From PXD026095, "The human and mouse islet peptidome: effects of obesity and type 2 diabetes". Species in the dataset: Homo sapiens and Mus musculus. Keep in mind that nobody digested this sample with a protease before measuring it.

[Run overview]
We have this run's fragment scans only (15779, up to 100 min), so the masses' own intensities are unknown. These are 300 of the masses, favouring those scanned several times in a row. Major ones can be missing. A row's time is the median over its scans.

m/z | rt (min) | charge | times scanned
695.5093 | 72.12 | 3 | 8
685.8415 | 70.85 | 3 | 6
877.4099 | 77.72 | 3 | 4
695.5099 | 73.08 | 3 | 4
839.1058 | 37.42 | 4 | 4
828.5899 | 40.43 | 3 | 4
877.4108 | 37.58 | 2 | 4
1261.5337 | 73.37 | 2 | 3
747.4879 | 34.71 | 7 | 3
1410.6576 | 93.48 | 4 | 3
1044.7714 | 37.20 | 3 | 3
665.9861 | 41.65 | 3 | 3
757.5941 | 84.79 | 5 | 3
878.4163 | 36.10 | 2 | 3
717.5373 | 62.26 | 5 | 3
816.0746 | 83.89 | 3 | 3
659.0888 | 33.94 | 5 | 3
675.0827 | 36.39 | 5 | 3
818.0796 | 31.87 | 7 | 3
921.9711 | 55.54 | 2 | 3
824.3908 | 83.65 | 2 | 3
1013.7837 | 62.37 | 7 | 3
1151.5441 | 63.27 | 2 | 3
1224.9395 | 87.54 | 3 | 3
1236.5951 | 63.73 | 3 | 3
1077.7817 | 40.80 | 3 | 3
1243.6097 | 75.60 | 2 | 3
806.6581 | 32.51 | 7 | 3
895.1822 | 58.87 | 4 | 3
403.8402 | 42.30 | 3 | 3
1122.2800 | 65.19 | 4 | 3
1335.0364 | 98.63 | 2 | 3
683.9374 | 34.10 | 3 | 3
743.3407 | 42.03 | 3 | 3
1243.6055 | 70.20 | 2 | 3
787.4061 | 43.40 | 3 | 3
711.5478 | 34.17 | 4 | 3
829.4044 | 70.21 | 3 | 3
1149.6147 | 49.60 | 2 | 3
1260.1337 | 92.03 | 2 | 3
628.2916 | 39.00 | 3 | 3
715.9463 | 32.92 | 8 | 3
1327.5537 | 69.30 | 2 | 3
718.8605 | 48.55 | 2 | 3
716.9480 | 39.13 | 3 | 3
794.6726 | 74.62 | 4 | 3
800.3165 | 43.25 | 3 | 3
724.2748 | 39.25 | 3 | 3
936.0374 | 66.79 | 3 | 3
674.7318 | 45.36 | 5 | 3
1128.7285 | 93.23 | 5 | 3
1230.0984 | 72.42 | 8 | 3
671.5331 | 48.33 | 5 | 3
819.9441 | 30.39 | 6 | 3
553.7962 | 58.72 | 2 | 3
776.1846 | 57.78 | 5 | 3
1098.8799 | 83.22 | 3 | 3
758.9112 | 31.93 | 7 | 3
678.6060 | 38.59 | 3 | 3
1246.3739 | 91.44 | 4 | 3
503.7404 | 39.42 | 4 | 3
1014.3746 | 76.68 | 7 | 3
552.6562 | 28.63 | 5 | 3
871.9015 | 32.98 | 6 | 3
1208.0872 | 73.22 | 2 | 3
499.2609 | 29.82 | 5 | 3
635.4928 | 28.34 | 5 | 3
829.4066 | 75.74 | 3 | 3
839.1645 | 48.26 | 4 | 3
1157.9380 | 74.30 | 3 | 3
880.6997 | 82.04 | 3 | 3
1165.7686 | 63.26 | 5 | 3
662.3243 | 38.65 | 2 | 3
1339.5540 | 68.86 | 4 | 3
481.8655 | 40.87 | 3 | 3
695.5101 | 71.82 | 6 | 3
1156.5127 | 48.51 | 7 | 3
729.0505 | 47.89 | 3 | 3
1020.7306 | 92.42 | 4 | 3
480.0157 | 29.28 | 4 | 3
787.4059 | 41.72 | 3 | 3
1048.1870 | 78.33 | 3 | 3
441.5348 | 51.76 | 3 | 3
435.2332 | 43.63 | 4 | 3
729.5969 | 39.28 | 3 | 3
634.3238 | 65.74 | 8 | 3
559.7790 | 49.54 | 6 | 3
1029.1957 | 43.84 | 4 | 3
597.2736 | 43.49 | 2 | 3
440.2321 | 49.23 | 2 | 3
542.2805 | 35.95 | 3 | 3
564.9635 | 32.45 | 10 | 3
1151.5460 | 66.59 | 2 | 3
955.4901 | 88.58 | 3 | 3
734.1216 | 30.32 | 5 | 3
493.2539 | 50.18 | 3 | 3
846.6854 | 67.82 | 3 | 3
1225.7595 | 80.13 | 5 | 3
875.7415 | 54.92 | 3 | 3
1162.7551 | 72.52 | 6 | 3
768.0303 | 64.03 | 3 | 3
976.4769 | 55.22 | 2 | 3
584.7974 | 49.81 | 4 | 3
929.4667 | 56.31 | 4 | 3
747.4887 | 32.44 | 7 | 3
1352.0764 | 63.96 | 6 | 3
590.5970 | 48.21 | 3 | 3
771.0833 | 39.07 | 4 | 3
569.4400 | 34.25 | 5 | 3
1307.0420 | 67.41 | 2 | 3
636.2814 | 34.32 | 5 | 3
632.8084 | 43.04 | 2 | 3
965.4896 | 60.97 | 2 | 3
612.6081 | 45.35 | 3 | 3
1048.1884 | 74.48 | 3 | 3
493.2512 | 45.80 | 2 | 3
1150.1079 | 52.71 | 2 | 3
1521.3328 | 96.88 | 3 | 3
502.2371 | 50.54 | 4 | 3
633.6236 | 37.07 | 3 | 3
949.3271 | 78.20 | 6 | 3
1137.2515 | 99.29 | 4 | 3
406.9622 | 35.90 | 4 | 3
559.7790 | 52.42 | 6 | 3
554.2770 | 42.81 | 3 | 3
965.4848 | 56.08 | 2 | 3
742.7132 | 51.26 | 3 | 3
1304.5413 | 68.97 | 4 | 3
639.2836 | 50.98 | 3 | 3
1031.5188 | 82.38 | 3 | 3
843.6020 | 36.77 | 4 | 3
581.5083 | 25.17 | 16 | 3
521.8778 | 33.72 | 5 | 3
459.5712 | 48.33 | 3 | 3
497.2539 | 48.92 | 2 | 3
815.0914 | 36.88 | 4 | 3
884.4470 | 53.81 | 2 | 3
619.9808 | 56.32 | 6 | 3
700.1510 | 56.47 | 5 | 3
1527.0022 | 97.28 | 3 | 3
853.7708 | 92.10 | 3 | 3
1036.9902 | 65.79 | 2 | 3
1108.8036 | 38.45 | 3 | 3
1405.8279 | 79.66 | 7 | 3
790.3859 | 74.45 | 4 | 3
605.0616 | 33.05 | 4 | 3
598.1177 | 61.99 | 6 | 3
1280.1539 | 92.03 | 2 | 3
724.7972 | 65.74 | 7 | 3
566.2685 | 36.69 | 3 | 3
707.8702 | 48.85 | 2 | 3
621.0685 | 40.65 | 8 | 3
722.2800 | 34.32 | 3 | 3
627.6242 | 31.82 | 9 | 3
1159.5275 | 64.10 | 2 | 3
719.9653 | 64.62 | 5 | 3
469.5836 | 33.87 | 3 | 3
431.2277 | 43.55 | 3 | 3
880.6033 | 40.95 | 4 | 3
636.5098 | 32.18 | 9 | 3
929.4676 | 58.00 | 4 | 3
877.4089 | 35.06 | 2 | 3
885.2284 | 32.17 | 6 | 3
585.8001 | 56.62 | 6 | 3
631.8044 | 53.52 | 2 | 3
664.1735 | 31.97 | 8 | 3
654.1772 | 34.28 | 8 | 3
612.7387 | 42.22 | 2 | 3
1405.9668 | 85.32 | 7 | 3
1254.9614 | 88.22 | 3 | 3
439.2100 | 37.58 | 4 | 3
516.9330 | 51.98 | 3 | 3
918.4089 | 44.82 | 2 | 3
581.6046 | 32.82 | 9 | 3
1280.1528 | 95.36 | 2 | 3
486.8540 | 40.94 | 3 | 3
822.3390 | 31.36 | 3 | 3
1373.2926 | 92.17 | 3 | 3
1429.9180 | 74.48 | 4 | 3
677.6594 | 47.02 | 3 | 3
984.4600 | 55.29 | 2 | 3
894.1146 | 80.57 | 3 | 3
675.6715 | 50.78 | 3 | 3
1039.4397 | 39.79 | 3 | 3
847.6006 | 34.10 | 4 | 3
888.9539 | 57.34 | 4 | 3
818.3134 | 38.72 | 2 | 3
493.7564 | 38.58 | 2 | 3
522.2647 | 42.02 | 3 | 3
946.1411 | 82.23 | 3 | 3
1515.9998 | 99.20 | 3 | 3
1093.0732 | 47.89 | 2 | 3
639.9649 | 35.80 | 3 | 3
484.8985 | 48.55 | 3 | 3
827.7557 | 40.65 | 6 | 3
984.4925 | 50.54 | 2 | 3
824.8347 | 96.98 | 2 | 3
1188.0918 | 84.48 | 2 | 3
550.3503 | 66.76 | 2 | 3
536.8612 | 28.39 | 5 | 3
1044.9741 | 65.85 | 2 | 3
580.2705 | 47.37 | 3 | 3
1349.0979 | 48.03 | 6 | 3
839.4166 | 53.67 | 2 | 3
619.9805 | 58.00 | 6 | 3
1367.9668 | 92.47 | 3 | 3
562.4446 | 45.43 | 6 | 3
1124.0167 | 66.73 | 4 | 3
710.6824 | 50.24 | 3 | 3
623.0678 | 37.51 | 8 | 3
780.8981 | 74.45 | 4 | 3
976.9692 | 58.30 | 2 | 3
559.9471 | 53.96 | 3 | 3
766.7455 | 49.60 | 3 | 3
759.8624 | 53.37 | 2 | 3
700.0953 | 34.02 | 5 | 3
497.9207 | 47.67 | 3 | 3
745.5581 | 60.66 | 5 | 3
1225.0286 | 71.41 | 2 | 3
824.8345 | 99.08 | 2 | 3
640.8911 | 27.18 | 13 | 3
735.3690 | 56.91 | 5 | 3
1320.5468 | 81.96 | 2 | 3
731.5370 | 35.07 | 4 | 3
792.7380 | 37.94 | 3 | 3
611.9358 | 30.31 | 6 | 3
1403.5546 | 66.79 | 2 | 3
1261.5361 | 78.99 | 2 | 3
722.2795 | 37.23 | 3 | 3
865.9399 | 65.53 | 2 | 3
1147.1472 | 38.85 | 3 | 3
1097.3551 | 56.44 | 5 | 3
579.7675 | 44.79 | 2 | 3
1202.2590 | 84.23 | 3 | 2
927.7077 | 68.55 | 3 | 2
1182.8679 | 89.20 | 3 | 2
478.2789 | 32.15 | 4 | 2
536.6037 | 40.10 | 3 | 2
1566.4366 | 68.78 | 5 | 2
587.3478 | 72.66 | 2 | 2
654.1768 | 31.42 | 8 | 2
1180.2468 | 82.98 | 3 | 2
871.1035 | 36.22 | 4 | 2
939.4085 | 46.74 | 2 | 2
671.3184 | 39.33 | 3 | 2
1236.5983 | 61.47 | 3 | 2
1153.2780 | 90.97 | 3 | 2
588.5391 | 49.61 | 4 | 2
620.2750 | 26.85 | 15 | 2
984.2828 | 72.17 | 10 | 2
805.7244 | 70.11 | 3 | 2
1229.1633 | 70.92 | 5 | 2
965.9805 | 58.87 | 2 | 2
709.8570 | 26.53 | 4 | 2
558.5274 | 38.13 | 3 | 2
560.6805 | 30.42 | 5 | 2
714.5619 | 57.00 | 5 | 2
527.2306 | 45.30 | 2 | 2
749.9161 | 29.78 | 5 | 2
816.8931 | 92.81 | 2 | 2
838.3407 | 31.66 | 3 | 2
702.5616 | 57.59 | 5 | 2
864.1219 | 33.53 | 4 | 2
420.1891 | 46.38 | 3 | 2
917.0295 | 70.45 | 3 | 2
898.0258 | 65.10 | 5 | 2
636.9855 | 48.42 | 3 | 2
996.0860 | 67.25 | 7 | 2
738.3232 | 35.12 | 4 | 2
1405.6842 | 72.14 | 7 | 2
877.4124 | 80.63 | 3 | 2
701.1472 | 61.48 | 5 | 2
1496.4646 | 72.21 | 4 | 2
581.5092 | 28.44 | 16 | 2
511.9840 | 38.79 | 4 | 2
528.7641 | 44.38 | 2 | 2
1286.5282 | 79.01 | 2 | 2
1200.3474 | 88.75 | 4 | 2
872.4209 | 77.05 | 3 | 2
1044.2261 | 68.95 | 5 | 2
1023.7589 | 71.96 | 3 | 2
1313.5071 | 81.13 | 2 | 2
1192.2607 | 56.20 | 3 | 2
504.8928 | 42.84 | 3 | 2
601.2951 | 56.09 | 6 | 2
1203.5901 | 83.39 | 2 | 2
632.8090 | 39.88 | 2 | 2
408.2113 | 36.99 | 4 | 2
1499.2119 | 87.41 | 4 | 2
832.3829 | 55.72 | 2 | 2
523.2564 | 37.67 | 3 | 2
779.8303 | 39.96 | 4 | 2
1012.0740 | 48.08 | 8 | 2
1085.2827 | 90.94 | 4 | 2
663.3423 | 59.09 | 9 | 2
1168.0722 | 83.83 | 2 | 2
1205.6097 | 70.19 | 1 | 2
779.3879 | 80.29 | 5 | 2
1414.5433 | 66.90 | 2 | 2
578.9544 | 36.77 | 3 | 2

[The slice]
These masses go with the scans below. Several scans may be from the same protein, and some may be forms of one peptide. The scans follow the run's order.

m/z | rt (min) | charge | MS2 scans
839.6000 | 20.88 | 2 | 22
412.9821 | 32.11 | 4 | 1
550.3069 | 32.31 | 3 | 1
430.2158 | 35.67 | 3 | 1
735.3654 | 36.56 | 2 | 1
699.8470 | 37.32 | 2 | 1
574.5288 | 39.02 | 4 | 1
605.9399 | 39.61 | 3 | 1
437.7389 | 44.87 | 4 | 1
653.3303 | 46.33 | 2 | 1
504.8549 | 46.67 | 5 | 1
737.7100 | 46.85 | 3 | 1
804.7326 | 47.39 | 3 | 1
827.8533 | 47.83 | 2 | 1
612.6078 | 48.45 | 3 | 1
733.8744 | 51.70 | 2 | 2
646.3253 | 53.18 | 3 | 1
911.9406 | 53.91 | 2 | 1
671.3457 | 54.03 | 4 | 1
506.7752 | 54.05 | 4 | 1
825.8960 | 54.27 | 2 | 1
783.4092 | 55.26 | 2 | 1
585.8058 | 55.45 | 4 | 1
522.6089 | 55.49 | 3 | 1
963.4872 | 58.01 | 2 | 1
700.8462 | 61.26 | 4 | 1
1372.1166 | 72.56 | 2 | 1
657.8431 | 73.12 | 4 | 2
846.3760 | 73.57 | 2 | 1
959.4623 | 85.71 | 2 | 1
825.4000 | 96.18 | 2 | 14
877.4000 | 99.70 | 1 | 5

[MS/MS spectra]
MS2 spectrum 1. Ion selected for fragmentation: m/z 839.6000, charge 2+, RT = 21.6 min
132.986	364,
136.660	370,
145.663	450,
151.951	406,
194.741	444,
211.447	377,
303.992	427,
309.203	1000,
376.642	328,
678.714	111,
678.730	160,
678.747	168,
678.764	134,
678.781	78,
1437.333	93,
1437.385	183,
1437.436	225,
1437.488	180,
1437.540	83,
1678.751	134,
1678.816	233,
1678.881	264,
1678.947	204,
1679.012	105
Ions assigned: no assignments
Best hit: unidentified

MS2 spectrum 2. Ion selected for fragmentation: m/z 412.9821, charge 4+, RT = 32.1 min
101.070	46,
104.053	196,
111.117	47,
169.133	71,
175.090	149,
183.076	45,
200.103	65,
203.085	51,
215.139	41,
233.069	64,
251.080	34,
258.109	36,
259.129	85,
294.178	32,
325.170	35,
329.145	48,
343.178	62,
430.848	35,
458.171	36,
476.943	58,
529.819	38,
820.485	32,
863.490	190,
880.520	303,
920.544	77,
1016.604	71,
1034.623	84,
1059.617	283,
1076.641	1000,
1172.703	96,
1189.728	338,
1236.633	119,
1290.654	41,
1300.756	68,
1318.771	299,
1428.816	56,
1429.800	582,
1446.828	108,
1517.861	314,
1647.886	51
Ions assigned:
  880.52 y8
  294.18 y8+++
  1076.64 y10
  1189.73 y11
  1318.77 y12
  1446.83 y13
  1517.86 y14
  203.09 b2
  863.49 y8-NH3
  1059.62 y10-NH3
  1172.70 y11-NH3
  1300.76 y12-H2O
  1428.82 y13-H2O
  1429.80 y13-NH3
  175.09 a2
  200.10 internal AQ
  258.11 internal QE
  329.15 internal AQE
  101.07 imm(Q)
  104.05 imm(M)
Best hit: MAQELPVPGRARAPR - 0.90
Source protein: Receptor-type tyrosine-protein phosphatase-like N (Ptprn, Q60673, Mus musculus)

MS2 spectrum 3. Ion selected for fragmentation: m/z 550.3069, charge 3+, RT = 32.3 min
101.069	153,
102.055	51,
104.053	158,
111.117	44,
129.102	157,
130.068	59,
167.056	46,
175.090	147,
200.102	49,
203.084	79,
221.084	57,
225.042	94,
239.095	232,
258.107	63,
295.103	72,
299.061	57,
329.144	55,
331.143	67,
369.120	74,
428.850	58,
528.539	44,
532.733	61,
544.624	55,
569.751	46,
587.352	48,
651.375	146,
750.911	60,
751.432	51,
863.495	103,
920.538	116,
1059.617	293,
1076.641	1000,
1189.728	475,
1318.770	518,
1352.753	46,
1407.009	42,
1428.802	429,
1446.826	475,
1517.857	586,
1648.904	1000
Same neutral mass as scan 2, in a different charge state and at about the same time. The peaks in common include scan 2's b2, y10, y11, y12, y13 and y14.
Ions assigned:
  1076.64 y10
  1189.73 y11
  1318.77 y12
  1446.83 y13
  1517.86 y14
  203.08 b2
  331.14 b3
  863.50 y8-NH3
  1059.62 y10-NH3
  651.38 y12-NH3++
  1428.80 y13-H2O
  750.91 y14-NH3++
  175.09 a2
  544.62 precursor-NH3+++
  1648.90 precursor
  200.10 internal AQ
  258.11 internal QE
  329.14 internal AQE
  102.06 imm(E)
  104.05 imm(M)
Best hit: MAQELPVPGRARAPR - 0.90
Source protein: Receptor-type tyrosine-protein phosphatase-like N (Ptprn, Q60673, Mus musculus)

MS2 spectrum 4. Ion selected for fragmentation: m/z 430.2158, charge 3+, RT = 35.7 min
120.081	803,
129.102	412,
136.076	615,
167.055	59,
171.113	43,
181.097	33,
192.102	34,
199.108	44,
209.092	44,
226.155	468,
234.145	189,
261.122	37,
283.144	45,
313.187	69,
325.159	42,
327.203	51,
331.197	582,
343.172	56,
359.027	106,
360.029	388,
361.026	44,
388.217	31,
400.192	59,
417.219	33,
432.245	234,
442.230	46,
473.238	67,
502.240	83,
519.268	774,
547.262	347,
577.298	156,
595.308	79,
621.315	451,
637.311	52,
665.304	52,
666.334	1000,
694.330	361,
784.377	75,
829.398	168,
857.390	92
Ions assigned:
  234.15 y2
  331.20 y3
  432.25 y4
  595.31 y5
  343.17 b3
  400.19 b4
  547.26 b5
  694.33 b6
  857.39 b7
  313.19 y3-H2O
  577.30 y5-H2O
  325.16 b3-H2O
  519.27 a5
  666.33 a6
  829.40 a7
  171.11 internal TP-CO
  181.10 internal TP-H2O
  199.11 internal TP
  226.16 internal PK
  327.20 internal TPK
  120.08 imm(F)
  136.08 imm(Y)
Best hit: GERGFFYTPKS - 0.99
Source protein: Insulin-1 (Ins1, P01325, Mus musculus)

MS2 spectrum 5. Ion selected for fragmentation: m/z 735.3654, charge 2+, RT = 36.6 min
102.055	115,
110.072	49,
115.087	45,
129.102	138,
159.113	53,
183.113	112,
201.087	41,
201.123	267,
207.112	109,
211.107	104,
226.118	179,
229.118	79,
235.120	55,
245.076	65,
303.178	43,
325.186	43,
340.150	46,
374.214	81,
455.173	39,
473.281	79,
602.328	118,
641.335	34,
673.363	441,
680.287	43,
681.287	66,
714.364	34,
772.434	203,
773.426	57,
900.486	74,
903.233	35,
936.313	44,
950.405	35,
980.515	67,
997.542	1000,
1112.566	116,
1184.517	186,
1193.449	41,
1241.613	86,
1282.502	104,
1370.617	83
Ions assigned:
  673.36 y5
  772.43 y6
  1112.57 y9
  1241.61 y10
  229.12 b2
  211.11 b2-H2O
  340.15 b3-H2O
  680.29 b6-H2O
  201.12 a2
  102.06 imm(E)
Best hit: DLEPNEVRLEQQ - 0.80; alternatively DLEPNEVLREQQ - 0.10
These differ by one swap of neighbours.
Source protein: Pre-mRNA-splicing factor SYF1 (Xab2, Q9DCD2, Mus musculus), if the peptide is right

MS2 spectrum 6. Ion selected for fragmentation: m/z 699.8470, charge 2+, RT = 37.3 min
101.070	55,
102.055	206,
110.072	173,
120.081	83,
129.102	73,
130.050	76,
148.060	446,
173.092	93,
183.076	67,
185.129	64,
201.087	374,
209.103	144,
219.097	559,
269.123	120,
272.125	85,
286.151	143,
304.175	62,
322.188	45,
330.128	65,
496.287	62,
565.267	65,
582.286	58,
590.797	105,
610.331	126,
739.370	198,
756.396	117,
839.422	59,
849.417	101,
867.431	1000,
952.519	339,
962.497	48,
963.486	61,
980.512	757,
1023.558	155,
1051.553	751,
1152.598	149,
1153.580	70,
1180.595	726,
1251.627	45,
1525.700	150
Ions assigned:
  148.06 y1
  219.10 y2
  286.15 b2
  496.29 b4
  610.33 b5
  739.37 b6
  867.43 b7
  980.51 b8
  1051.55 b9
  1180.60 b10
  590.80 b10++
  1251.63 b11
  130.05 y1-H2O
  201.09 y2-H2O
  330.13 y3-H2O
  269.12 b2-NH3
  849.42 b7-H2O
  962.50 b8-H2O
  963.49 b8-NH3
  582.29 b10-NH3++
  102.06 a1
  952.52 a8
  1023.56 a9
  1152.60 a10
  185.13 internal IA
  272.13 internal AEA
  101.07 imm(Q)
Best hit: ERPLNEQIAEAE - 0.99
Source protein: Secretogranin-3 (Scg3, P47867, Mus musculus)

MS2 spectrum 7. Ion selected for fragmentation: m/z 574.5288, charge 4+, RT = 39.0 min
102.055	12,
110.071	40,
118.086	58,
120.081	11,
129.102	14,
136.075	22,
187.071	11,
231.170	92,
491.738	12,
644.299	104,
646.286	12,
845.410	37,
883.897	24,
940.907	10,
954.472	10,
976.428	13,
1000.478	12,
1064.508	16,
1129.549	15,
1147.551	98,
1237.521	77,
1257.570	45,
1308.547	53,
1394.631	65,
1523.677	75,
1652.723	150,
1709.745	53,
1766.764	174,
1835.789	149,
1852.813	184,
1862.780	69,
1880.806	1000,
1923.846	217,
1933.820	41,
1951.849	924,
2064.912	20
Ions assigned:
  118.09 y1
  231.17 y2
  644.30 b6
  1000.48 b9
  1257.57 b12
  1394.63 b13
  1523.68 b14
  1652.72 b15
  1709.75 b16
  1766.76 b17
  1880.81 b18
  940.91 b18++
  1951.85 b19
  976.43 b19++
  2064.91 b20
  491.74 b9-H2O++
  1862.78 b18-H2O
  1933.82 b19-H2O
  1852.81 a18
  1923.85 a19
  187.07 internal DA
  102.06 imm(E)
  110.07 imm(H)
Best hit: DLGRSDAREGAEHEEGGNAILV - 0.99
Source protein: Peptidyl-glycine alpha-amidating monooxygenase (Pam, P97467, Mus musculus)

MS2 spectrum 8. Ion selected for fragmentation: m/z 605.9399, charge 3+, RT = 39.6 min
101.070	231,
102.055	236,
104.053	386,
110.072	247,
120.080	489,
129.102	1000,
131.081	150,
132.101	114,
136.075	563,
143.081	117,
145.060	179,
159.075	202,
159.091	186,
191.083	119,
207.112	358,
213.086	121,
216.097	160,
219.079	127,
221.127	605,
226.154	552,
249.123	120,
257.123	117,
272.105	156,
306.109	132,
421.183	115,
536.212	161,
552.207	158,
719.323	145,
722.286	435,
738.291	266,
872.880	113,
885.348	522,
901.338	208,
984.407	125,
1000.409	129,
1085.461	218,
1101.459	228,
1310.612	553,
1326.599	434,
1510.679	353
Ions assigned:
  421.18 y3
  536.21 y4
  722.29 y5
  885.35 y6
  984.41 y7
  1085.46 y8
  1310.61 y10
  1510.68 y12
  872.88 y14++
  159.08 b2
  306.11 b3
  131.08 a2
  102.06 imm(E)
  104.05 imm(M)
  136.08 imm(Y)
  159.09 imm(W)
Best hit: ASM(+15.99)AEPKTVYWDRDM - 0.98
Source protein: Beta-2-microglobulin (B2m, P01887, Mus musculus)

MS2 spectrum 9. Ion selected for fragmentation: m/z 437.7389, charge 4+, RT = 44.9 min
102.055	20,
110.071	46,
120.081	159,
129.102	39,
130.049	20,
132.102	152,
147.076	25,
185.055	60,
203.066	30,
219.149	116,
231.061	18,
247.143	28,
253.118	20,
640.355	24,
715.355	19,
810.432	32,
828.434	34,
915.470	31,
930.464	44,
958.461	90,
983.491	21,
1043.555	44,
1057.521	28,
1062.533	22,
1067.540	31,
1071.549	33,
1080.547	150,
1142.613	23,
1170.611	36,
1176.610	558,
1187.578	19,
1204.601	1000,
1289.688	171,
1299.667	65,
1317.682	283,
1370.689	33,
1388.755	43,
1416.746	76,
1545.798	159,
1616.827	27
Ions assigned:
  132.10 y1
  247.14 b2
  640.36 b5
  1067.54 b9
  1204.60 b10
  1317.68 b11
  1416.75 b12
  1545.80 b13
  1616.83 b14
  1187.58 b10-NH3
  1299.67 b11-H2O
  219.15 a2
  1176.61 a10
  1289.69 a11
  1388.76 a12
  102.06 imm(E)
  110.07 imm(H)
  120.08 imm(F)
Best hit: FVKQHLC(+57.02)GPHLVEAL - 0.99
Source protein: Insulin-1 (Ins1, P01325, Mus musculus)

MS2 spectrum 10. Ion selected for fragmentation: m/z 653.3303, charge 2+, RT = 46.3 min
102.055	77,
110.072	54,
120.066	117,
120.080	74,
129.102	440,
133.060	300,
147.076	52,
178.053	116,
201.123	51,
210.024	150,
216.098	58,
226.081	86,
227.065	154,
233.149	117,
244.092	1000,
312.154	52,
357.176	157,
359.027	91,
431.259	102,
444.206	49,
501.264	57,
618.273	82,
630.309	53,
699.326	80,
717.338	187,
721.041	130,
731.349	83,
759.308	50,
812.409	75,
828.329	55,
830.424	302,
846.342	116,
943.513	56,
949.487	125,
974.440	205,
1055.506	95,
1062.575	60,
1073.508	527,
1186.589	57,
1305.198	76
Ions assigned:
  120.07 y1
  233.15 y2
  949.49 y9
  1062.58 y10
  244.09 b2
  357.18 b3
  444.21 b4
  759.31 b7
  846.34 b8
  974.44 b9
  1073.51 b10
  1186.59 b11
  102.06 y1-H2O
  226.08 b2-H2O
  227.07 b2-NH3
  828.33 b8-H2O
  1055.51 b10-H2O
  216.10 a2
  201.12 internal LS
Best hit: DQLSEDASKVIT - 0.99
Source protein: Secretogranin-2 (Scg2, Q03517, Mus musculus)

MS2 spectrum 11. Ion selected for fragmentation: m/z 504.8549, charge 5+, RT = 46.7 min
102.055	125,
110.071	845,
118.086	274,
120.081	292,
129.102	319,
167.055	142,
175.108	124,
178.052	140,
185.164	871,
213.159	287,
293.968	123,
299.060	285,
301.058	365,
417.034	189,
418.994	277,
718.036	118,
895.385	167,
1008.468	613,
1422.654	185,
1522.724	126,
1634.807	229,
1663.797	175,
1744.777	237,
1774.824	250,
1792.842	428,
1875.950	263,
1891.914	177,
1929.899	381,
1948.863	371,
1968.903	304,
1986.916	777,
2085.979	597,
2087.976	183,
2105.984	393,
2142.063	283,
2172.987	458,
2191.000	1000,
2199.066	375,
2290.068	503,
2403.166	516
Ions assigned:
  118.09 y1
  175.11 y2
  213.16 b2
  1634.81 b14
  1875.95 b17
  2142.06 b19
  2199.07 b20
  2403.17 b22
  2290.07 y21-H2O
  185.16 a2
  102.06 imm(E)
  110.07 imm(H)
  120.08 imm(F)
Best hit: LVELHKDGEEEARQVAAEHGFGV - 0.90
Source protein: Neuroendocrine convertase 2 (Pcsk2, P21661, Mus musculus)

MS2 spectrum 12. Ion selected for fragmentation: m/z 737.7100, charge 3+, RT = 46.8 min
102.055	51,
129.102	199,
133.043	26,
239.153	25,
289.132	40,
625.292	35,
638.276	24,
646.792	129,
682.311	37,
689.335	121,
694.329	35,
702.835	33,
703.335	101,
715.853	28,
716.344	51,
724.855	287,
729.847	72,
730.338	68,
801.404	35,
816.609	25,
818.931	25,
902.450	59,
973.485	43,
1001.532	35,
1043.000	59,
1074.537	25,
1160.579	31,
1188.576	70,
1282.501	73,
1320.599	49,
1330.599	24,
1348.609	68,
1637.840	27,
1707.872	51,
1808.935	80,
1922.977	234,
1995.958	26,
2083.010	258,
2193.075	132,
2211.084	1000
Ions assigned:
  818.93 y14++
  1808.94 y16
  1922.98 y17
  2083.01 y18
  289.13 b2
  646.79 b11++
  703.34 b12++
  638.28 b11-NH3++
  694.33 b12-H2O++
  729.85 b13-H2O++
  730.34 b13-NH3++
  133.04 imm(C(cam))
Best hit: KC(+57.02)NTATC(+57.02)ATQRLANFLVRS - 0.90
Source protein: Islet amyloid polypeptide (Iapp, P12968, Mus musculus)

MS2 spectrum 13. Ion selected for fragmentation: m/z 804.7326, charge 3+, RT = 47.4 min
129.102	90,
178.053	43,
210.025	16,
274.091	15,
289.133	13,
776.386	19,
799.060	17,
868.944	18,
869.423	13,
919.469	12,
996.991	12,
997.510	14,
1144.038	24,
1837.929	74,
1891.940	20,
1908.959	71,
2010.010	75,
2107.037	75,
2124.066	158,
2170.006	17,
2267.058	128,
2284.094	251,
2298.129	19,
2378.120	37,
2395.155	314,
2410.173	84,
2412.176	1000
Relative to scan 12, the neutral mass is about 201.07 Da heavier. Shared peaks include that scan's b2. Shifted by that mass, divided by the ion's charge: scan 12's y14++ to 919.47 (y16++ here), y16 to 2010.01 (y18 here), y17 to 2124.07 (y19 here), y18 to 2284.09 (y20 here).
Ions assigned:
  868.94 y15++
  1837.93 y16
  919.47 y16++
  1908.96 y17
  2010.01 y18
  2124.07 y19
  2284.09 y20
  289.13 b2
  1891.94 y17-NH3
  996.99 y18-NH3++
  2107.04 y19-NH3
  2267.06 y20-NH3
  799.06 precursor-NH3+++
  2412.18 precursor
Best hit: KC(+57.02)NTATC(+57.02)ATQRLANFLVRSSN - 0.90
Source protein: Islet amyloid polypeptide (Iapp, P12968, Mus musculus)

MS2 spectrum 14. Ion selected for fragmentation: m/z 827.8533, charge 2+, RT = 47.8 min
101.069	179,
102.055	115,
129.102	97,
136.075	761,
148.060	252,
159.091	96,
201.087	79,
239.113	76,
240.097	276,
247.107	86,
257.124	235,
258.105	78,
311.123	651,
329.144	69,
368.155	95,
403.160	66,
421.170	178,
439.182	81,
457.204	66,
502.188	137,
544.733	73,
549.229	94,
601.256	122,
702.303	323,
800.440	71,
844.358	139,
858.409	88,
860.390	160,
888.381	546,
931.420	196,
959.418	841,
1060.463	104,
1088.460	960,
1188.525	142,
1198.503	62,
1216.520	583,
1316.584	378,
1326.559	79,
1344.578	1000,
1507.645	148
Ions assigned:
  148.06 y1
  311.12 y2
  439.18 y3
  502.19 b4
  601.26 b5
  702.30 b6
  888.38 b7
  959.42 b8
  1088.46 b9
  544.73 b9++
  1216.52 b10
  1344.58 b11
  1507.65 b12
  421.17 y3-H2O
  549.23 y4-H2O
  1198.50 b10-H2O
  1326.56 b11-H2O
  860.39 a7
  931.42 a8
  1060.46 a9
  1188.53 a10
  1316.58 a11
  201.09 internal AE
  240.10 internal EQ-H2O
  257.12 internal QQ
  258.11 internal EQ
  329.14 internal AEQ
  457.20 internal AEQQ
  101.07 imm(Q)
  102.06 imm(E)
  136.08 imm(Y)
  159.09 imm(W)
Best hit: DDDRVTWAEQQYE - 0.99
Source protein: Neuroendocrine convertase 1 (Pcsk1, P63239, Mus musculus)

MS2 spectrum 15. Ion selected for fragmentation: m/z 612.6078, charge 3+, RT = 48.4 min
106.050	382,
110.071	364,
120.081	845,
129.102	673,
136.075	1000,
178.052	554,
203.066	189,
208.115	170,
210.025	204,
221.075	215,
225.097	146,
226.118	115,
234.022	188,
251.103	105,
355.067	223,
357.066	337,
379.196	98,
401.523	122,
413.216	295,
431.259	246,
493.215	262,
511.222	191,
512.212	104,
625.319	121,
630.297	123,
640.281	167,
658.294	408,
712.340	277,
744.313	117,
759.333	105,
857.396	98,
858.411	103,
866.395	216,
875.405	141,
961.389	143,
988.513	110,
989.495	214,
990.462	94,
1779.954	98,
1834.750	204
Ions assigned:
  106.05 y1
  221.08 y2
  625.32 y5
  712.34 y6
  875.41 y7
  225.10 b2
  511.22 b5
  658.29 b6
  759.33 b7
  961.39 b9
  203.07 y2-H2O
  857.40 y7-H2O
  493.22 b5-H2O
  640.28 b6-H2O
  630.30 a6
  251.10 internal YS
  379.20 internal YSK
  110.07 imm(H)
  120.08 imm(F)
  136.08 imm(Y)
Best hit: HSQGTFTSDYSKYLDS - 0.99
Source protein: Pro-glucagon (Gcg, P55095, Mus musculus)

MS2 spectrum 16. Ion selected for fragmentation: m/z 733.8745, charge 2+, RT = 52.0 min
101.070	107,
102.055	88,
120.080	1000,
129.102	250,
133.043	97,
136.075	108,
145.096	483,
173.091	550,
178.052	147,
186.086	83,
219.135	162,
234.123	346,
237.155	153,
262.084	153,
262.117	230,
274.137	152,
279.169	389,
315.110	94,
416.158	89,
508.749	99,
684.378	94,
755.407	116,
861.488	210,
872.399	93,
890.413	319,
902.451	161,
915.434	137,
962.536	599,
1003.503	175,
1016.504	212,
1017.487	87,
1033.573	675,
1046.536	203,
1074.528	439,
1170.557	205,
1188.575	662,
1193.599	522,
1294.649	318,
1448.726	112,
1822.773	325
Ions assigned:
  279.17 y2
  861.49 y7
  962.54 y8
  1033.57 y9
  1193.60 y10
  1294.65 y11
  173.09 b2
  274.14 b3
  890.41 b8
  1003.50 b9
  1074.53 b10
  1188.58 b11
  416.16 b4-H2O
  872.40 b8-H2O
  1170.56 b11-H2O
  145.10 a2
  1046.54 a10
  186.09 internal AN
  234.12 internal NF-CO
  262.08 internal TC(+57.02)
  262.12 internal NF
  101.07 imm(Q)
  120.08 imm(F)
  133.04 imm(C(cam))
Best hit: TATC(+57.02)ATQRLANFL - 0.99
Source protein: Islet amyloid polypeptide (Iapp, P12968, Mus musculus)

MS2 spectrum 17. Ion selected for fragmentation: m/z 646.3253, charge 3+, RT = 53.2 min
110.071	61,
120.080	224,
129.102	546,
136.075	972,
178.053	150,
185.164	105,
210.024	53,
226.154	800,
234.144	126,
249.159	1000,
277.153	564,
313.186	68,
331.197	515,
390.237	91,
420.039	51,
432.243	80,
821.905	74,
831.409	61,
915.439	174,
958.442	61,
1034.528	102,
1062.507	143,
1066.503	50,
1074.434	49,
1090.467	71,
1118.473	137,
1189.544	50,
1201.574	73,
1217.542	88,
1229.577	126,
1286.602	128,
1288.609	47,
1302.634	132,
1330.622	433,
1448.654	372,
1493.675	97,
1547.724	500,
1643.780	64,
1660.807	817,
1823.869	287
Relative to scan 4, this peptide measures about 648.33 Da heavier. Shared peaks include scan 4's y2, y3 and y4.
Ions assigned:
  234.14 y2
  331.20 y3
  432.24 y4
  1448.65 y12
  1547.72 y13
  1660.81 y14
  1823.87 y15
  277.15 b2
  390.24 b3
  313.19 y3-H2O
  1643.78 y14-NH3
  821.91 y14-H2O++
  249.16 a2
  226.15 internal PK
  120.08 imm(F)
  136.08 imm(Y)
Best hit: LYLVC(+57.02)GERGFFYTPKS - 0.99
Source protein: Insulin-1 (Ins1, P01325, Mus musculus)

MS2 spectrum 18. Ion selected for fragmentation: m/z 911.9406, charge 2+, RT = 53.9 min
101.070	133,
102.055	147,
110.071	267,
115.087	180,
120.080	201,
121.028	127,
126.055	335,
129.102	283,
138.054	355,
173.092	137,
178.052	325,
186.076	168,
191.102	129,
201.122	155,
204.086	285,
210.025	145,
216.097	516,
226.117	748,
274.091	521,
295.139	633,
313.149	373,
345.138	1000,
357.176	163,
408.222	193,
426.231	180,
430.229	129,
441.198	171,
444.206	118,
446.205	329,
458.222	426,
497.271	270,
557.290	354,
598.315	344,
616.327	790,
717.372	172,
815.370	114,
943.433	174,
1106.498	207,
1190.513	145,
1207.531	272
Ions assigned:
  191.10 y2
  616.33 y6
  717.37 y7
  216.10 b2
  345.14 b3
  458.22 b4
  557.29 b5
  815.37 b7
  943.43 b8
  1106.50 b9
  1207.53 b10
  102.06 y1-H2O
  173.09 y2-H2O
  598.32 y6-H2O
  441.20 b4-NH3
  1190.51 b10-NH3
  430.23 a4
  201.12 internal SL
  226.12 internal PQ
  295.14 internal PQS-H2O
  313.15 internal PQS
  357.18 internal NEI
  426.23 internal PQSL
  497.27 internal PQSLA
  101.07 imm(Q)
Best hit: TNEIVEEQYTPQSLAT - 0.99
Source protein: Secretogranin-2 (Scg2, Q03517, Mus musculus)

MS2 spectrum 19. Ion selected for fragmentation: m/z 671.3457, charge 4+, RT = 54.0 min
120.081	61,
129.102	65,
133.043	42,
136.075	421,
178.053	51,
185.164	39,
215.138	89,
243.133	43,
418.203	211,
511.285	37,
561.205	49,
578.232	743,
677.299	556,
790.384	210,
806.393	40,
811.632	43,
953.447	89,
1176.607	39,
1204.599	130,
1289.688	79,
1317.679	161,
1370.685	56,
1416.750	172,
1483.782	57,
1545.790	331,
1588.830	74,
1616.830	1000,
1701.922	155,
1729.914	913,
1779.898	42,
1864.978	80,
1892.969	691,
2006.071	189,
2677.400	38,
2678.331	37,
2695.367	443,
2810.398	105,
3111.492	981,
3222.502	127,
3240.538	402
Compared with scan 9, this peptide measures about 934.43 Da heavier. The peaks in common include that scan's b10, b11, b12, b13 and b14.
Ions assigned:
  418.20 y4
  578.23 y5
  677.30 y6
  790.38 y7
  953.45 y8
  1204.60 b10
  1317.68 b11
  1416.75 b12
  1545.79 b13
  1616.83 b14
  1729.91 b15
  1892.97 b16
  2006.07 b17
  561.21 y5-NH3
  1176.61 a10
  1289.69 a11
  1588.83 a14
  1701.92 a15
  1864.98 a16
  120.08 imm(F)
  133.04 imm(C(cam))
  136.08 imm(Y)
Best hit: FVKQHLC(+57.02)GPHLVEALYLVC(+57.02)GERG - 0.90
Source protein: Insulin-1 (Ins1, P01325, Mus musculus)

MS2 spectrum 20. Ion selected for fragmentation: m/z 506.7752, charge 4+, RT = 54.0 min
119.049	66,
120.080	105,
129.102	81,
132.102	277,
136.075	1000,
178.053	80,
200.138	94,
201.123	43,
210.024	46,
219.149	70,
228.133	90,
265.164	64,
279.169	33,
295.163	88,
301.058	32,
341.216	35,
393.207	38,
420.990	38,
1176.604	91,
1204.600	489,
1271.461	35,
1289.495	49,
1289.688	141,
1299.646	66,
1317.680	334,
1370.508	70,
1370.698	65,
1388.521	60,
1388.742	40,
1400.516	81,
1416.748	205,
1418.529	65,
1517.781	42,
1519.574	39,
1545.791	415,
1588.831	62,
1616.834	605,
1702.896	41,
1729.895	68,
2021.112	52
Relative to scan 9, the neutral mass is about 276.15 Da heavier. Shared peaks include that scan's b10, b11, b12, b13, b14 and y1.
Ions assigned:
  132.10 y1
  295.16 y2
  1204.60 b10
  1317.68 b11
  1416.75 b12
  1545.79 b13
  1616.83 b14
  1729.90 b15
  219.15 a2
  1176.60 a10
  1289.69 a11
  1588.83 a14
  120.08 imm(F)
  136.08 imm(Y)
Best hit: FVKQHLC(+57.02)GPHLVEALYL - 0.90
Source protein: Insulin-1 (Ins1, P01325, Mus musculus)

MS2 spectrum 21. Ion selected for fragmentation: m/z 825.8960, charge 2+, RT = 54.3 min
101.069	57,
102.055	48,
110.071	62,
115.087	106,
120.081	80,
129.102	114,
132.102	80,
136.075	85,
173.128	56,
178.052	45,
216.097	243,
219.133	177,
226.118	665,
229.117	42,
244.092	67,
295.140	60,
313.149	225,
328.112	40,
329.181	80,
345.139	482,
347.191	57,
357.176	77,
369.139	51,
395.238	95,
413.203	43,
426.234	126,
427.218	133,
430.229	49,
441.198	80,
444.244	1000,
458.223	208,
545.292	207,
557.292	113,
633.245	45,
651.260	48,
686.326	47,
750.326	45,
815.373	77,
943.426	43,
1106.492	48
Relative to scan 18, this peptide measures about 172.09 Da lighter. Shared peaks include that scan's b2, b3, b4, b5, b7, b8 and b9. Moved by the same mass: scan 18's y6 to 444.24 (y4 here), y7 to 545.29 (y5 here).
Ions assigned:
  132.10 y1
  219.13 y2
  347.19 y3
  444.24 y4
  545.29 y5
  216.10 b2
  345.14 b3
  458.22 b4
  557.29 b5
  686.33 b6
  815.37 b7
  943.43 b8
  1106.49 b9
  329.18 y3-H2O
  426.23 y4-H2O
  427.22 y4-NH3
  328.11 b3-NH3
  441.20 b4-NH3
  430.23 a4
  226.12 internal PQ
  229.12 internal VE
  244.09 internal NE
  295.14 internal PQS-H2O
  313.15 internal PQS
  357.18 internal NEI
  101.07 imm(Q)
  102.06 imm(E)
  136.08 imm(Y)
Best hit: TNEIVEEQYTPQSL - 0.99
Source protein: Secretogranin-2 (Scg2, Q03517, Mus musculus)

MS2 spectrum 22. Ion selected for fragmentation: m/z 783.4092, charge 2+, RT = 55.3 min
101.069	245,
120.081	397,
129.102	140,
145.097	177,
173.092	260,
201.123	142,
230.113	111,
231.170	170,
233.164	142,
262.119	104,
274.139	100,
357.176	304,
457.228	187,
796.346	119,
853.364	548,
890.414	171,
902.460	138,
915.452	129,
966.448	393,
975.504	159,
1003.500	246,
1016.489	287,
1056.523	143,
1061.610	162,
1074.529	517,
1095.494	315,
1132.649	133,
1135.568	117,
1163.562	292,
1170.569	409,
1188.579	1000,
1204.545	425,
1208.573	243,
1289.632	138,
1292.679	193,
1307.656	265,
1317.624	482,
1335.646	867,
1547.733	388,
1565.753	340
Compared with scan 16, the neutral mass is about 99.07 Da heavier. Shared peaks include scan 16's b2, b3, b8, b9, b10 and b11. Moved by the same mass: that scan's y8 to 1061.61 (y9 here), y9 to 1132.65 (y10 here), y10 to 1292.68 (y11 here).
Ions assigned:
  231.17 y2
  1061.61 y9
  1132.65 y10
  1292.68 y11
  173.09 b2
  274.14 b3
  890.41 b8
  1003.50 b9
  1074.53 b10
  1188.58 b11
  1335.65 b12
  1056.52 b10-H2O
  1170.57 b11-H2O
  145.10 a2
  975.50 a9
  1307.66 a12
  230.11 internal TQ
  262.12 internal NF
  120.08 imm(F)
Best hit: TATC(+57.02)ATQRLANFLV - 0.99
Source protein: Islet amyloid polypeptide (Iapp, P12968, Mus musculus)

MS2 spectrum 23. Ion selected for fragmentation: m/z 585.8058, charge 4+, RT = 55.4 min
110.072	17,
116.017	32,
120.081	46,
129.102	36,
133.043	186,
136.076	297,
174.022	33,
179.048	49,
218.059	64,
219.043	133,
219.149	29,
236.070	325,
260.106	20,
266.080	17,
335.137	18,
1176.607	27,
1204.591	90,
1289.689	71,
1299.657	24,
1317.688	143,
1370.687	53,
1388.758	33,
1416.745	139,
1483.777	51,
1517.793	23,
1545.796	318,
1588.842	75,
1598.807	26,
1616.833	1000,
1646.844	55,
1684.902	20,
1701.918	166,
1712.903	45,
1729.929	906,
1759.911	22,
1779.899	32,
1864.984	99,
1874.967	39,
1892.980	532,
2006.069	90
Relative to scan 20, the neutral mass is about 316.12 Da heavier. Recurring here: that scan's b10, b11, b12, b13, b14 and b15.
Ions assigned:
  236.07 y2
  335.14 y3
  1204.59 b10
  1317.69 b11
  1416.75 b12
  1545.80 b13
  1616.83 b14
  1729.93 b15
  1892.98 b16
  2006.07 b17
  218.06 y2-H2O
  1299.66 b11-H2O
  1598.81 b14-H2O
  1712.90 b15-NH3
  1874.97 b16-H2O
  219.15 a2
  1176.61 a10
  1289.69 a11
  1388.76 a12
  1517.79 a13
  1588.84 a14
  1701.92 a15
  1864.98 a16
  260.11 internal VC(+57.02)
  110.07 imm(H)
  120.08 imm(F)
  133.04 imm(C(cam))
  136.08 imm(Y)
Best hit: FVKQHLC(+57.02)GPHLVEALYLVC(+57.02)G - 0.99
Source protein: Insulin-1 (Ins1, P01325, Mus musculus)

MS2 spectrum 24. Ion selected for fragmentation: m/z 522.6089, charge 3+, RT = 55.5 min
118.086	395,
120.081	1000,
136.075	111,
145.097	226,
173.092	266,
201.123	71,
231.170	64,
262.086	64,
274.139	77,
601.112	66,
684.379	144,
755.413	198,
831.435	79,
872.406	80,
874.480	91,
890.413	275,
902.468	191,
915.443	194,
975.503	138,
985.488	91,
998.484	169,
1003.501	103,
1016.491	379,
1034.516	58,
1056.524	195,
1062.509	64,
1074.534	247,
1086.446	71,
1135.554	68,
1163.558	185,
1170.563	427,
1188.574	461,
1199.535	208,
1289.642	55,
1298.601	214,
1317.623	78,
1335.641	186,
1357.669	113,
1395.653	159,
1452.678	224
The same neutral mass as scan 22, in a different charge state and at about the same time. Shared peaks include scan 22's b2, b3, b8, b9, b10, b11, b12 and y2.
Ions assigned:
  118.09 y1
  231.17 y2
  173.09 b2
  274.14 b3
  890.41 b8
  1003.50 b9
  1074.53 b10
  1188.57 b11
  1335.64 b12
  872.41 b8-H2O
  985.49 b9-H2O
  1056.52 b10-H2O
  1170.56 b11-H2O
  1317.62 b12-H2O
  145.10 a2
  975.50 a9
  262.09 internal TC(+57.02)
  120.08 imm(F)
Best hit: TATC(+57.02)ATQRLANFLV - 0.99
Source protein: Islet amyloid polypeptide (Iapp, P12968, Mus musculus)

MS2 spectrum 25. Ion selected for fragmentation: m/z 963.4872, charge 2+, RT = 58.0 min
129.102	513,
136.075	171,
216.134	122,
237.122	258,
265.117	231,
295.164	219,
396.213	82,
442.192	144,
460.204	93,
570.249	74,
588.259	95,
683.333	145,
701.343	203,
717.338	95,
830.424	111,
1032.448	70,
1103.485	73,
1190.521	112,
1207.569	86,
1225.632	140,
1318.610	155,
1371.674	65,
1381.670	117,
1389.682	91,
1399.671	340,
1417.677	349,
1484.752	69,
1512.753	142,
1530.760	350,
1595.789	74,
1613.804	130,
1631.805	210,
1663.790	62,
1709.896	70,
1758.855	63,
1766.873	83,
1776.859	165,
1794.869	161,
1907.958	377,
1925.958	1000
Ions assigned:
  295.16 y2
  396.21 y3
  1225.63 y11
  1709.90 y15
  460.20 b4
  588.26 b5
  701.34 b6
  1032.45 b9
  1103.49 b10
  1190.52 b11
  1318.61 b12
  1417.68 b13
  1530.76 b14
  1631.81 b15
  1794.87 b16
  442.19 b4-H2O
  570.25 b5-H2O
  683.33 b6-H2O
  1399.67 b13-H2O
  1512.75 b14-H2O
  1613.80 b15-H2O
  1776.86 b16-H2O
  1389.68 a13
  1766.87 a16
  1925.96 precursor
  216.13 internal SK
  237.12 internal TY-CO
  265.12 internal TY
  136.08 imm(Y)
Best hit: ESKDQLSEDASKVITYL - 0.99
Source protein: Secretogranin-2 (Scg2, Q03517, Mus musculus)

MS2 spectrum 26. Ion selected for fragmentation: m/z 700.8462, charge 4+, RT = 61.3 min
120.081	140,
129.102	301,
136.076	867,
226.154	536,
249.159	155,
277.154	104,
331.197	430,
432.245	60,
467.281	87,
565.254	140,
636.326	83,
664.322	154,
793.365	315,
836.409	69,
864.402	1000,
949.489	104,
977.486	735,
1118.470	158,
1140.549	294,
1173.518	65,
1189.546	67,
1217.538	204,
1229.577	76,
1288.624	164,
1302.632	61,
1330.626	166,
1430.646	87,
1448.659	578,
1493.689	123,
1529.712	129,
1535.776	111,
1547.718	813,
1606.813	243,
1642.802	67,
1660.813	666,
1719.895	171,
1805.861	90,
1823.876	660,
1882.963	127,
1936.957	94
Compared with scan 17, the neutral mass is about 863.40 Da heavier. Shared peaks include that scan's y3, y4, y12, y13, y14 and y15. Moved by the same mass: scan 17's b2 to 1140.55 (b10 here).
Ions assigned:
  331.20 y3
  432.25 y4
  1288.62 y11
  1448.66 y12
  1547.72 y13
  1660.81 y14
  1823.88 y15
  1936.96 y16
  565.25 b5
  664.32 b6
  793.37 b7
  864.40 b8
  977.49 b9
  1140.55 b10
  1430.65 y12-H2O
  1529.71 y13-H2O
  1642.80 y14-H2O
  1805.86 y15-H2O
  636.33 a6
  836.41 a8
  949.49 a9
  226.15 internal PK
  249.16 internal LY-CO
  277.15 internal LY
  120.08 imm(F)
  136.08 imm(Y)
Best hit: C(+57.02)GPHLVEALYLVC(+57.02)GERGFFYTPKS - 0.90
Source protein: Insulin-1 (Ins1, P01325, Mus musculus)

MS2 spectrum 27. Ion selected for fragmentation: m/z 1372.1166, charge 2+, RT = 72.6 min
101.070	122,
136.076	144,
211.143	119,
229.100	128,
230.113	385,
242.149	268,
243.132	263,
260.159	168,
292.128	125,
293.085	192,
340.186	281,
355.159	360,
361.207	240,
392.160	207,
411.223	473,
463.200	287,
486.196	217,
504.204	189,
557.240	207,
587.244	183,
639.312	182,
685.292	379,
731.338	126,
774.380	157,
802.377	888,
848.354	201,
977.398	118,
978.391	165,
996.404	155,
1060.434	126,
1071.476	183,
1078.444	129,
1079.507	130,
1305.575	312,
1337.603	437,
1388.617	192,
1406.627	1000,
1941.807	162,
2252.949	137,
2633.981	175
Ions assigned:
  260.16 y2
  361.21 y3
  1337.60 y11
  411.22 b4
  639.31 b6
  802.38 b7
  1071.48 b10
  1305.58 b12
  1406.63 b13
  242.15 y2-H2O
  243.13 y2-NH3
  1388.62 b13-H2O
  774.38 a7
  211.14 internal PL
  229.10 internal PM
  230.11 internal TQ
  292.13 internal QY
  340.19 internal PLE
  355.16 internal PEQ
  392.16 internal PMY
  486.20 internal PEQM
  504.20 internal PGDYA
  557.24 internal PEQMA
  685.29 internal PEQMAQ
  731.34 internal PLEPMY
  101.07 imm(Q)
  136.08 imm(Y)
Best hit: APLEPMYPGDYATPEQMAQYETQL - 0.90
Source protein: Pancreatic polypeptide prohormone (Ppy, P10601, Mus musculus)

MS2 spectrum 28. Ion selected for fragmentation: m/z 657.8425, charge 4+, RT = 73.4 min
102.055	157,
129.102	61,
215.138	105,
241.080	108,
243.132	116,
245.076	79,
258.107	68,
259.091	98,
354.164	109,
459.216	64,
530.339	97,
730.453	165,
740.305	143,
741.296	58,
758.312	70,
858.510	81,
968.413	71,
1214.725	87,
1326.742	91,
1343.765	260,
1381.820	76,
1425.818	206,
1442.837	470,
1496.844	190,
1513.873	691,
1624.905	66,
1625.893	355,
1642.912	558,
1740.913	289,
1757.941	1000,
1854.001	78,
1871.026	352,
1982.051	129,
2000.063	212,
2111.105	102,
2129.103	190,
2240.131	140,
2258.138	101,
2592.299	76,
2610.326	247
Ions assigned:
  530.34 y4
  730.45 y6
  858.51 y7
  1214.73 y10
  1343.77 y11
  1442.84 y12
  1513.87 y13
  1642.91 y14
  1757.94 y15
  1871.03 y16
  2000.06 y17
  2129.10 y18
  2258.14 y19
  258.11 b2
  758.31 b6
  1326.74 y11-NH3
  1425.82 y12-NH3
  1496.84 y13-NH3
  1624.91 y14-H2O
  1625.89 y14-NH3
  1740.91 y15-NH3
  1854.00 y16-NH3
  1982.05 y17-H2O
  2111.11 y18-H2O
  2240.13 y19-H2O
  241.08 b2-NH3
  354.16 b3-NH3
  740.31 b6-H2O
  741.30 b6-NH3
  968.41 b8-H2O
  215.14 internal EL-CO
  243.13 internal EL
  245.08 internal DE
  259.09 internal EE
  102.06 imm(E)
Best hit: QELEEELDEAVERSLQSILRKN - 0.99
Source protein: Neuroendocrine convertase 2 (Pcsk2, P21661, Mus musculus)

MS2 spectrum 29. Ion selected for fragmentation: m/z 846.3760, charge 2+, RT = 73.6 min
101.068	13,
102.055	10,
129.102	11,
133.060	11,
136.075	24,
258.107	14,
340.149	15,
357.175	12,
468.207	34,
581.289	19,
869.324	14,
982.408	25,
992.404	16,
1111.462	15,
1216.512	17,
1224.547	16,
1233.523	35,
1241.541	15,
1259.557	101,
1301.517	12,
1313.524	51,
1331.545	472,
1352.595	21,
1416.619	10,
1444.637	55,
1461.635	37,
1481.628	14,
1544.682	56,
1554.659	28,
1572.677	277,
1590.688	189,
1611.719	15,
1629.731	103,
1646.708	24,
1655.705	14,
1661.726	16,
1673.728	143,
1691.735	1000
Ions assigned:
  1233.52 y10
  1590.69 y13
  1331.55 b11
  1444.64 b12
  1572.68 b13
  102.06 y1-H2O
  1216.51 y10-NH3
  1313.52 b11-H2O
  1554.66 b13-H2O
  1416.62 a12
  1544.68 a13
  1691.74 precursor
  136.08 imm(Y)
Best hit: TIEDFESMNTYLQT - 0.90
Source protein: Arylamine N-acetyltransferase 2 (Nat2, P50295, Mus musculus) (or a close relative)

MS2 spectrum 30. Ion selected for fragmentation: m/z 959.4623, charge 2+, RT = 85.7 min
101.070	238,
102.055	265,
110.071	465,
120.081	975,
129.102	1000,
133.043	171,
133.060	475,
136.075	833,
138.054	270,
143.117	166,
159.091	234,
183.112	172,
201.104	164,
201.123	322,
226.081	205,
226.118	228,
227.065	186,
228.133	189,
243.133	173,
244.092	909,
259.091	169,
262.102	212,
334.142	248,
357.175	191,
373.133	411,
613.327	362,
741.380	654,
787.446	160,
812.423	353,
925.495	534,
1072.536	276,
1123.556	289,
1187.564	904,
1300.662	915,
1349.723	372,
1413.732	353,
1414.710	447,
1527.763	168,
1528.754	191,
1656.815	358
Ions assigned:
  133.06 y1
  262.10 y2
  613.33 b5
  741.38 b6
  812.42 b7
  925.50 b8
  1072.54 b9
  1187.56 b10
  1300.66 b11
  1413.73 b12
  1527.76 b13
  1656.82 b14
  244.09 y2-H2O
  373.13 y3-H2O
  228.13 internal LN
  259.09 internal EE
  357.18 internal LNE
  101.07 imm(Q)
  102.06 imm(E)
  1528.75 b13 isotope
Best hit: DDRLLQALM(+15.99)DILNEEN - 0.99
Source protein: Neuroendocrine convertase 1 (Pcsk1, P63239, Mus musculus)

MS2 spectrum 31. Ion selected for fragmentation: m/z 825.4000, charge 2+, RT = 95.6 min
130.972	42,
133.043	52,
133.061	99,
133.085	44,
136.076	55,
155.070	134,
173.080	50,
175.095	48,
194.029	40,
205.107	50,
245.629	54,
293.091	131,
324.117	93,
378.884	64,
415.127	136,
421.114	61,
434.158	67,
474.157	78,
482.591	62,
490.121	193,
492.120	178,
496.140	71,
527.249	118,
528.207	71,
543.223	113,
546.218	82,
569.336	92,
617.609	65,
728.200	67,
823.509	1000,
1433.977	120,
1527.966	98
Ions assigned: no assignments
Best hit: unidentified

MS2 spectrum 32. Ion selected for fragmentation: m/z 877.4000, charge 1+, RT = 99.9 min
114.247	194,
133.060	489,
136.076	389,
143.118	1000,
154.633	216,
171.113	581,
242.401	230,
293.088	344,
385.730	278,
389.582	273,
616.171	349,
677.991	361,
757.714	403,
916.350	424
Ions assigned:
  133.06 y2
  171.11 b2
  143.12 a2
Best hit: LGSGSGAGGTGG - 0.60
Source protein: Myozenin-1 (MYOZ1, Q9NP98, Homo sapiens), if the peptide is right

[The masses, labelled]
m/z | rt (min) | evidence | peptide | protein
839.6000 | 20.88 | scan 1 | no label | -
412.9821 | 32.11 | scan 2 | MAQELPVPGRARAPR | Ptprn
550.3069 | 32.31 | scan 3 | MAQELPVPGRARAPR | Ptprn
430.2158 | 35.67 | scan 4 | GERGFFYTPKS | Ins1
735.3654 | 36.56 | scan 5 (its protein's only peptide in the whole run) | DLEPNEVRLEQQ (uncertain) | Xab2, if the peptide is right (rests on one peptide)
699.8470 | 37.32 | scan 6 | ERPLNEQIAEAE | Scg3
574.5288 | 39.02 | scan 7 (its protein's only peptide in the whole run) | DLGRSDAREGAEHEEGGNAILV | Pam (rests on one peptide)
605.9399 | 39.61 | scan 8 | ASM(+15.99)AEPKTVYWDRDM | B2m
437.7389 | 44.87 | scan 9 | FVKQHLC(+57.02)GPHLVEAL | Ins1
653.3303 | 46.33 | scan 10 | DQLSEDASKVIT | Scg2
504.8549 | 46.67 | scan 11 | LVELHKDGEEEARQVAAEHGFGV | Pcsk2
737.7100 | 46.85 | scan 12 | KC(+57.02)NTATC(+57.02)ATQRLANFLVRS | Iapp
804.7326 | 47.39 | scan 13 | KC(+57.02)NTATC(+57.02)ATQRLANFLVRSSN | Iapp
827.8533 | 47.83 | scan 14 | DDDRVTWAEQQYE | Pcsk1
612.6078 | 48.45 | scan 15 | HSQGTFTSDYSKYLDS | Gcg
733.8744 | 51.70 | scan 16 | TATC(+57.02)ATQRLANFL | Iapp
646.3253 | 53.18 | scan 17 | LYLVC(+57.02)GERGFFYTPKS | Ins1
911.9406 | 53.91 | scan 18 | TNEIVEEQYTPQSLAT | Scg2
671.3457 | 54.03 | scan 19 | FVKQHLC(+57.02)GPHLVEALYLVC(+57.02)GERG | Ins1
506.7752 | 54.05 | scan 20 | FVKQHLC(+57.02)GPHLVEALYL | Ins1
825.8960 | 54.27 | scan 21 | TNEIVEEQYTPQSL | Scg2
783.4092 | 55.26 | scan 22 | TATC(+57.02)ATQRLANFLV | Iapp
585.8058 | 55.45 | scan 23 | FVKQHLC(+57.02)GPHLVEALYLVC(+57.02)G | Ins1
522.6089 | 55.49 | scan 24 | TATC(+57.02)ATQRLANFLV | Iapp
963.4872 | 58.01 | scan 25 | ESKDQLSEDASKVITYL | Scg2
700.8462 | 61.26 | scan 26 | C(+57.02)GPHLVEALYLVC(+57.02)GERGFFYTPKS | Ins1
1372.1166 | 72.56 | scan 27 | APLEPMYPGDYATPEQMAQYETQL | Ppy
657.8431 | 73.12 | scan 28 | QELEEELDEAVERSLQSILRKN | Pcsk2
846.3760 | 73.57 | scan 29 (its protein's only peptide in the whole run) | TIEDFESMNTYLQT | Nat2 (or a close relative) (rests on one peptide)
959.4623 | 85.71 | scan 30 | DDRLLQALM(+15.99)DILNEEN | Pcsk1
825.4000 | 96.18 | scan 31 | no label | -
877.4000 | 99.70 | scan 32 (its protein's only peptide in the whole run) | LGSGSGAGGTGG (uncertain) | MYOZ1, if the peptide is right (rests on one peptide)

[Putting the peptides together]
- Scans 4, 9, 17, 19, 20, 23 and 26: 7 peptides of Insulin-1 (Ins1, P01325, Mus musculus). These scans cover residues 25-54 of its 108 residues.
- Scans 10, 18, 21 and 25: 4 peptides of Secretogranin-2 (Scg2, Q03517, Mus musculus). These scans cover residues 184-199 and 300-316 of its 617 residues.
- Scans 11 and 28: 2 peptides of Neuroendocrine convertase 2 (Pcsk2, P21661, Mus musculus). These scans cover residues 34-56 and 616-637 of its 637 residues.
- Scans 12, 13, 16, 22 and 24: 4 peptides of Islet amyloid polypeptide (Iapp, P12968, Mus musculus). These scans cover residues 38-58 of its 93 residues.
- Scans 14 and 30: 2 peptides of Neuroendocrine convertase 1 (Pcsk1, P63239, Mus musculus). These scans cover residues 92-104 and 738-753 of its 753 residues.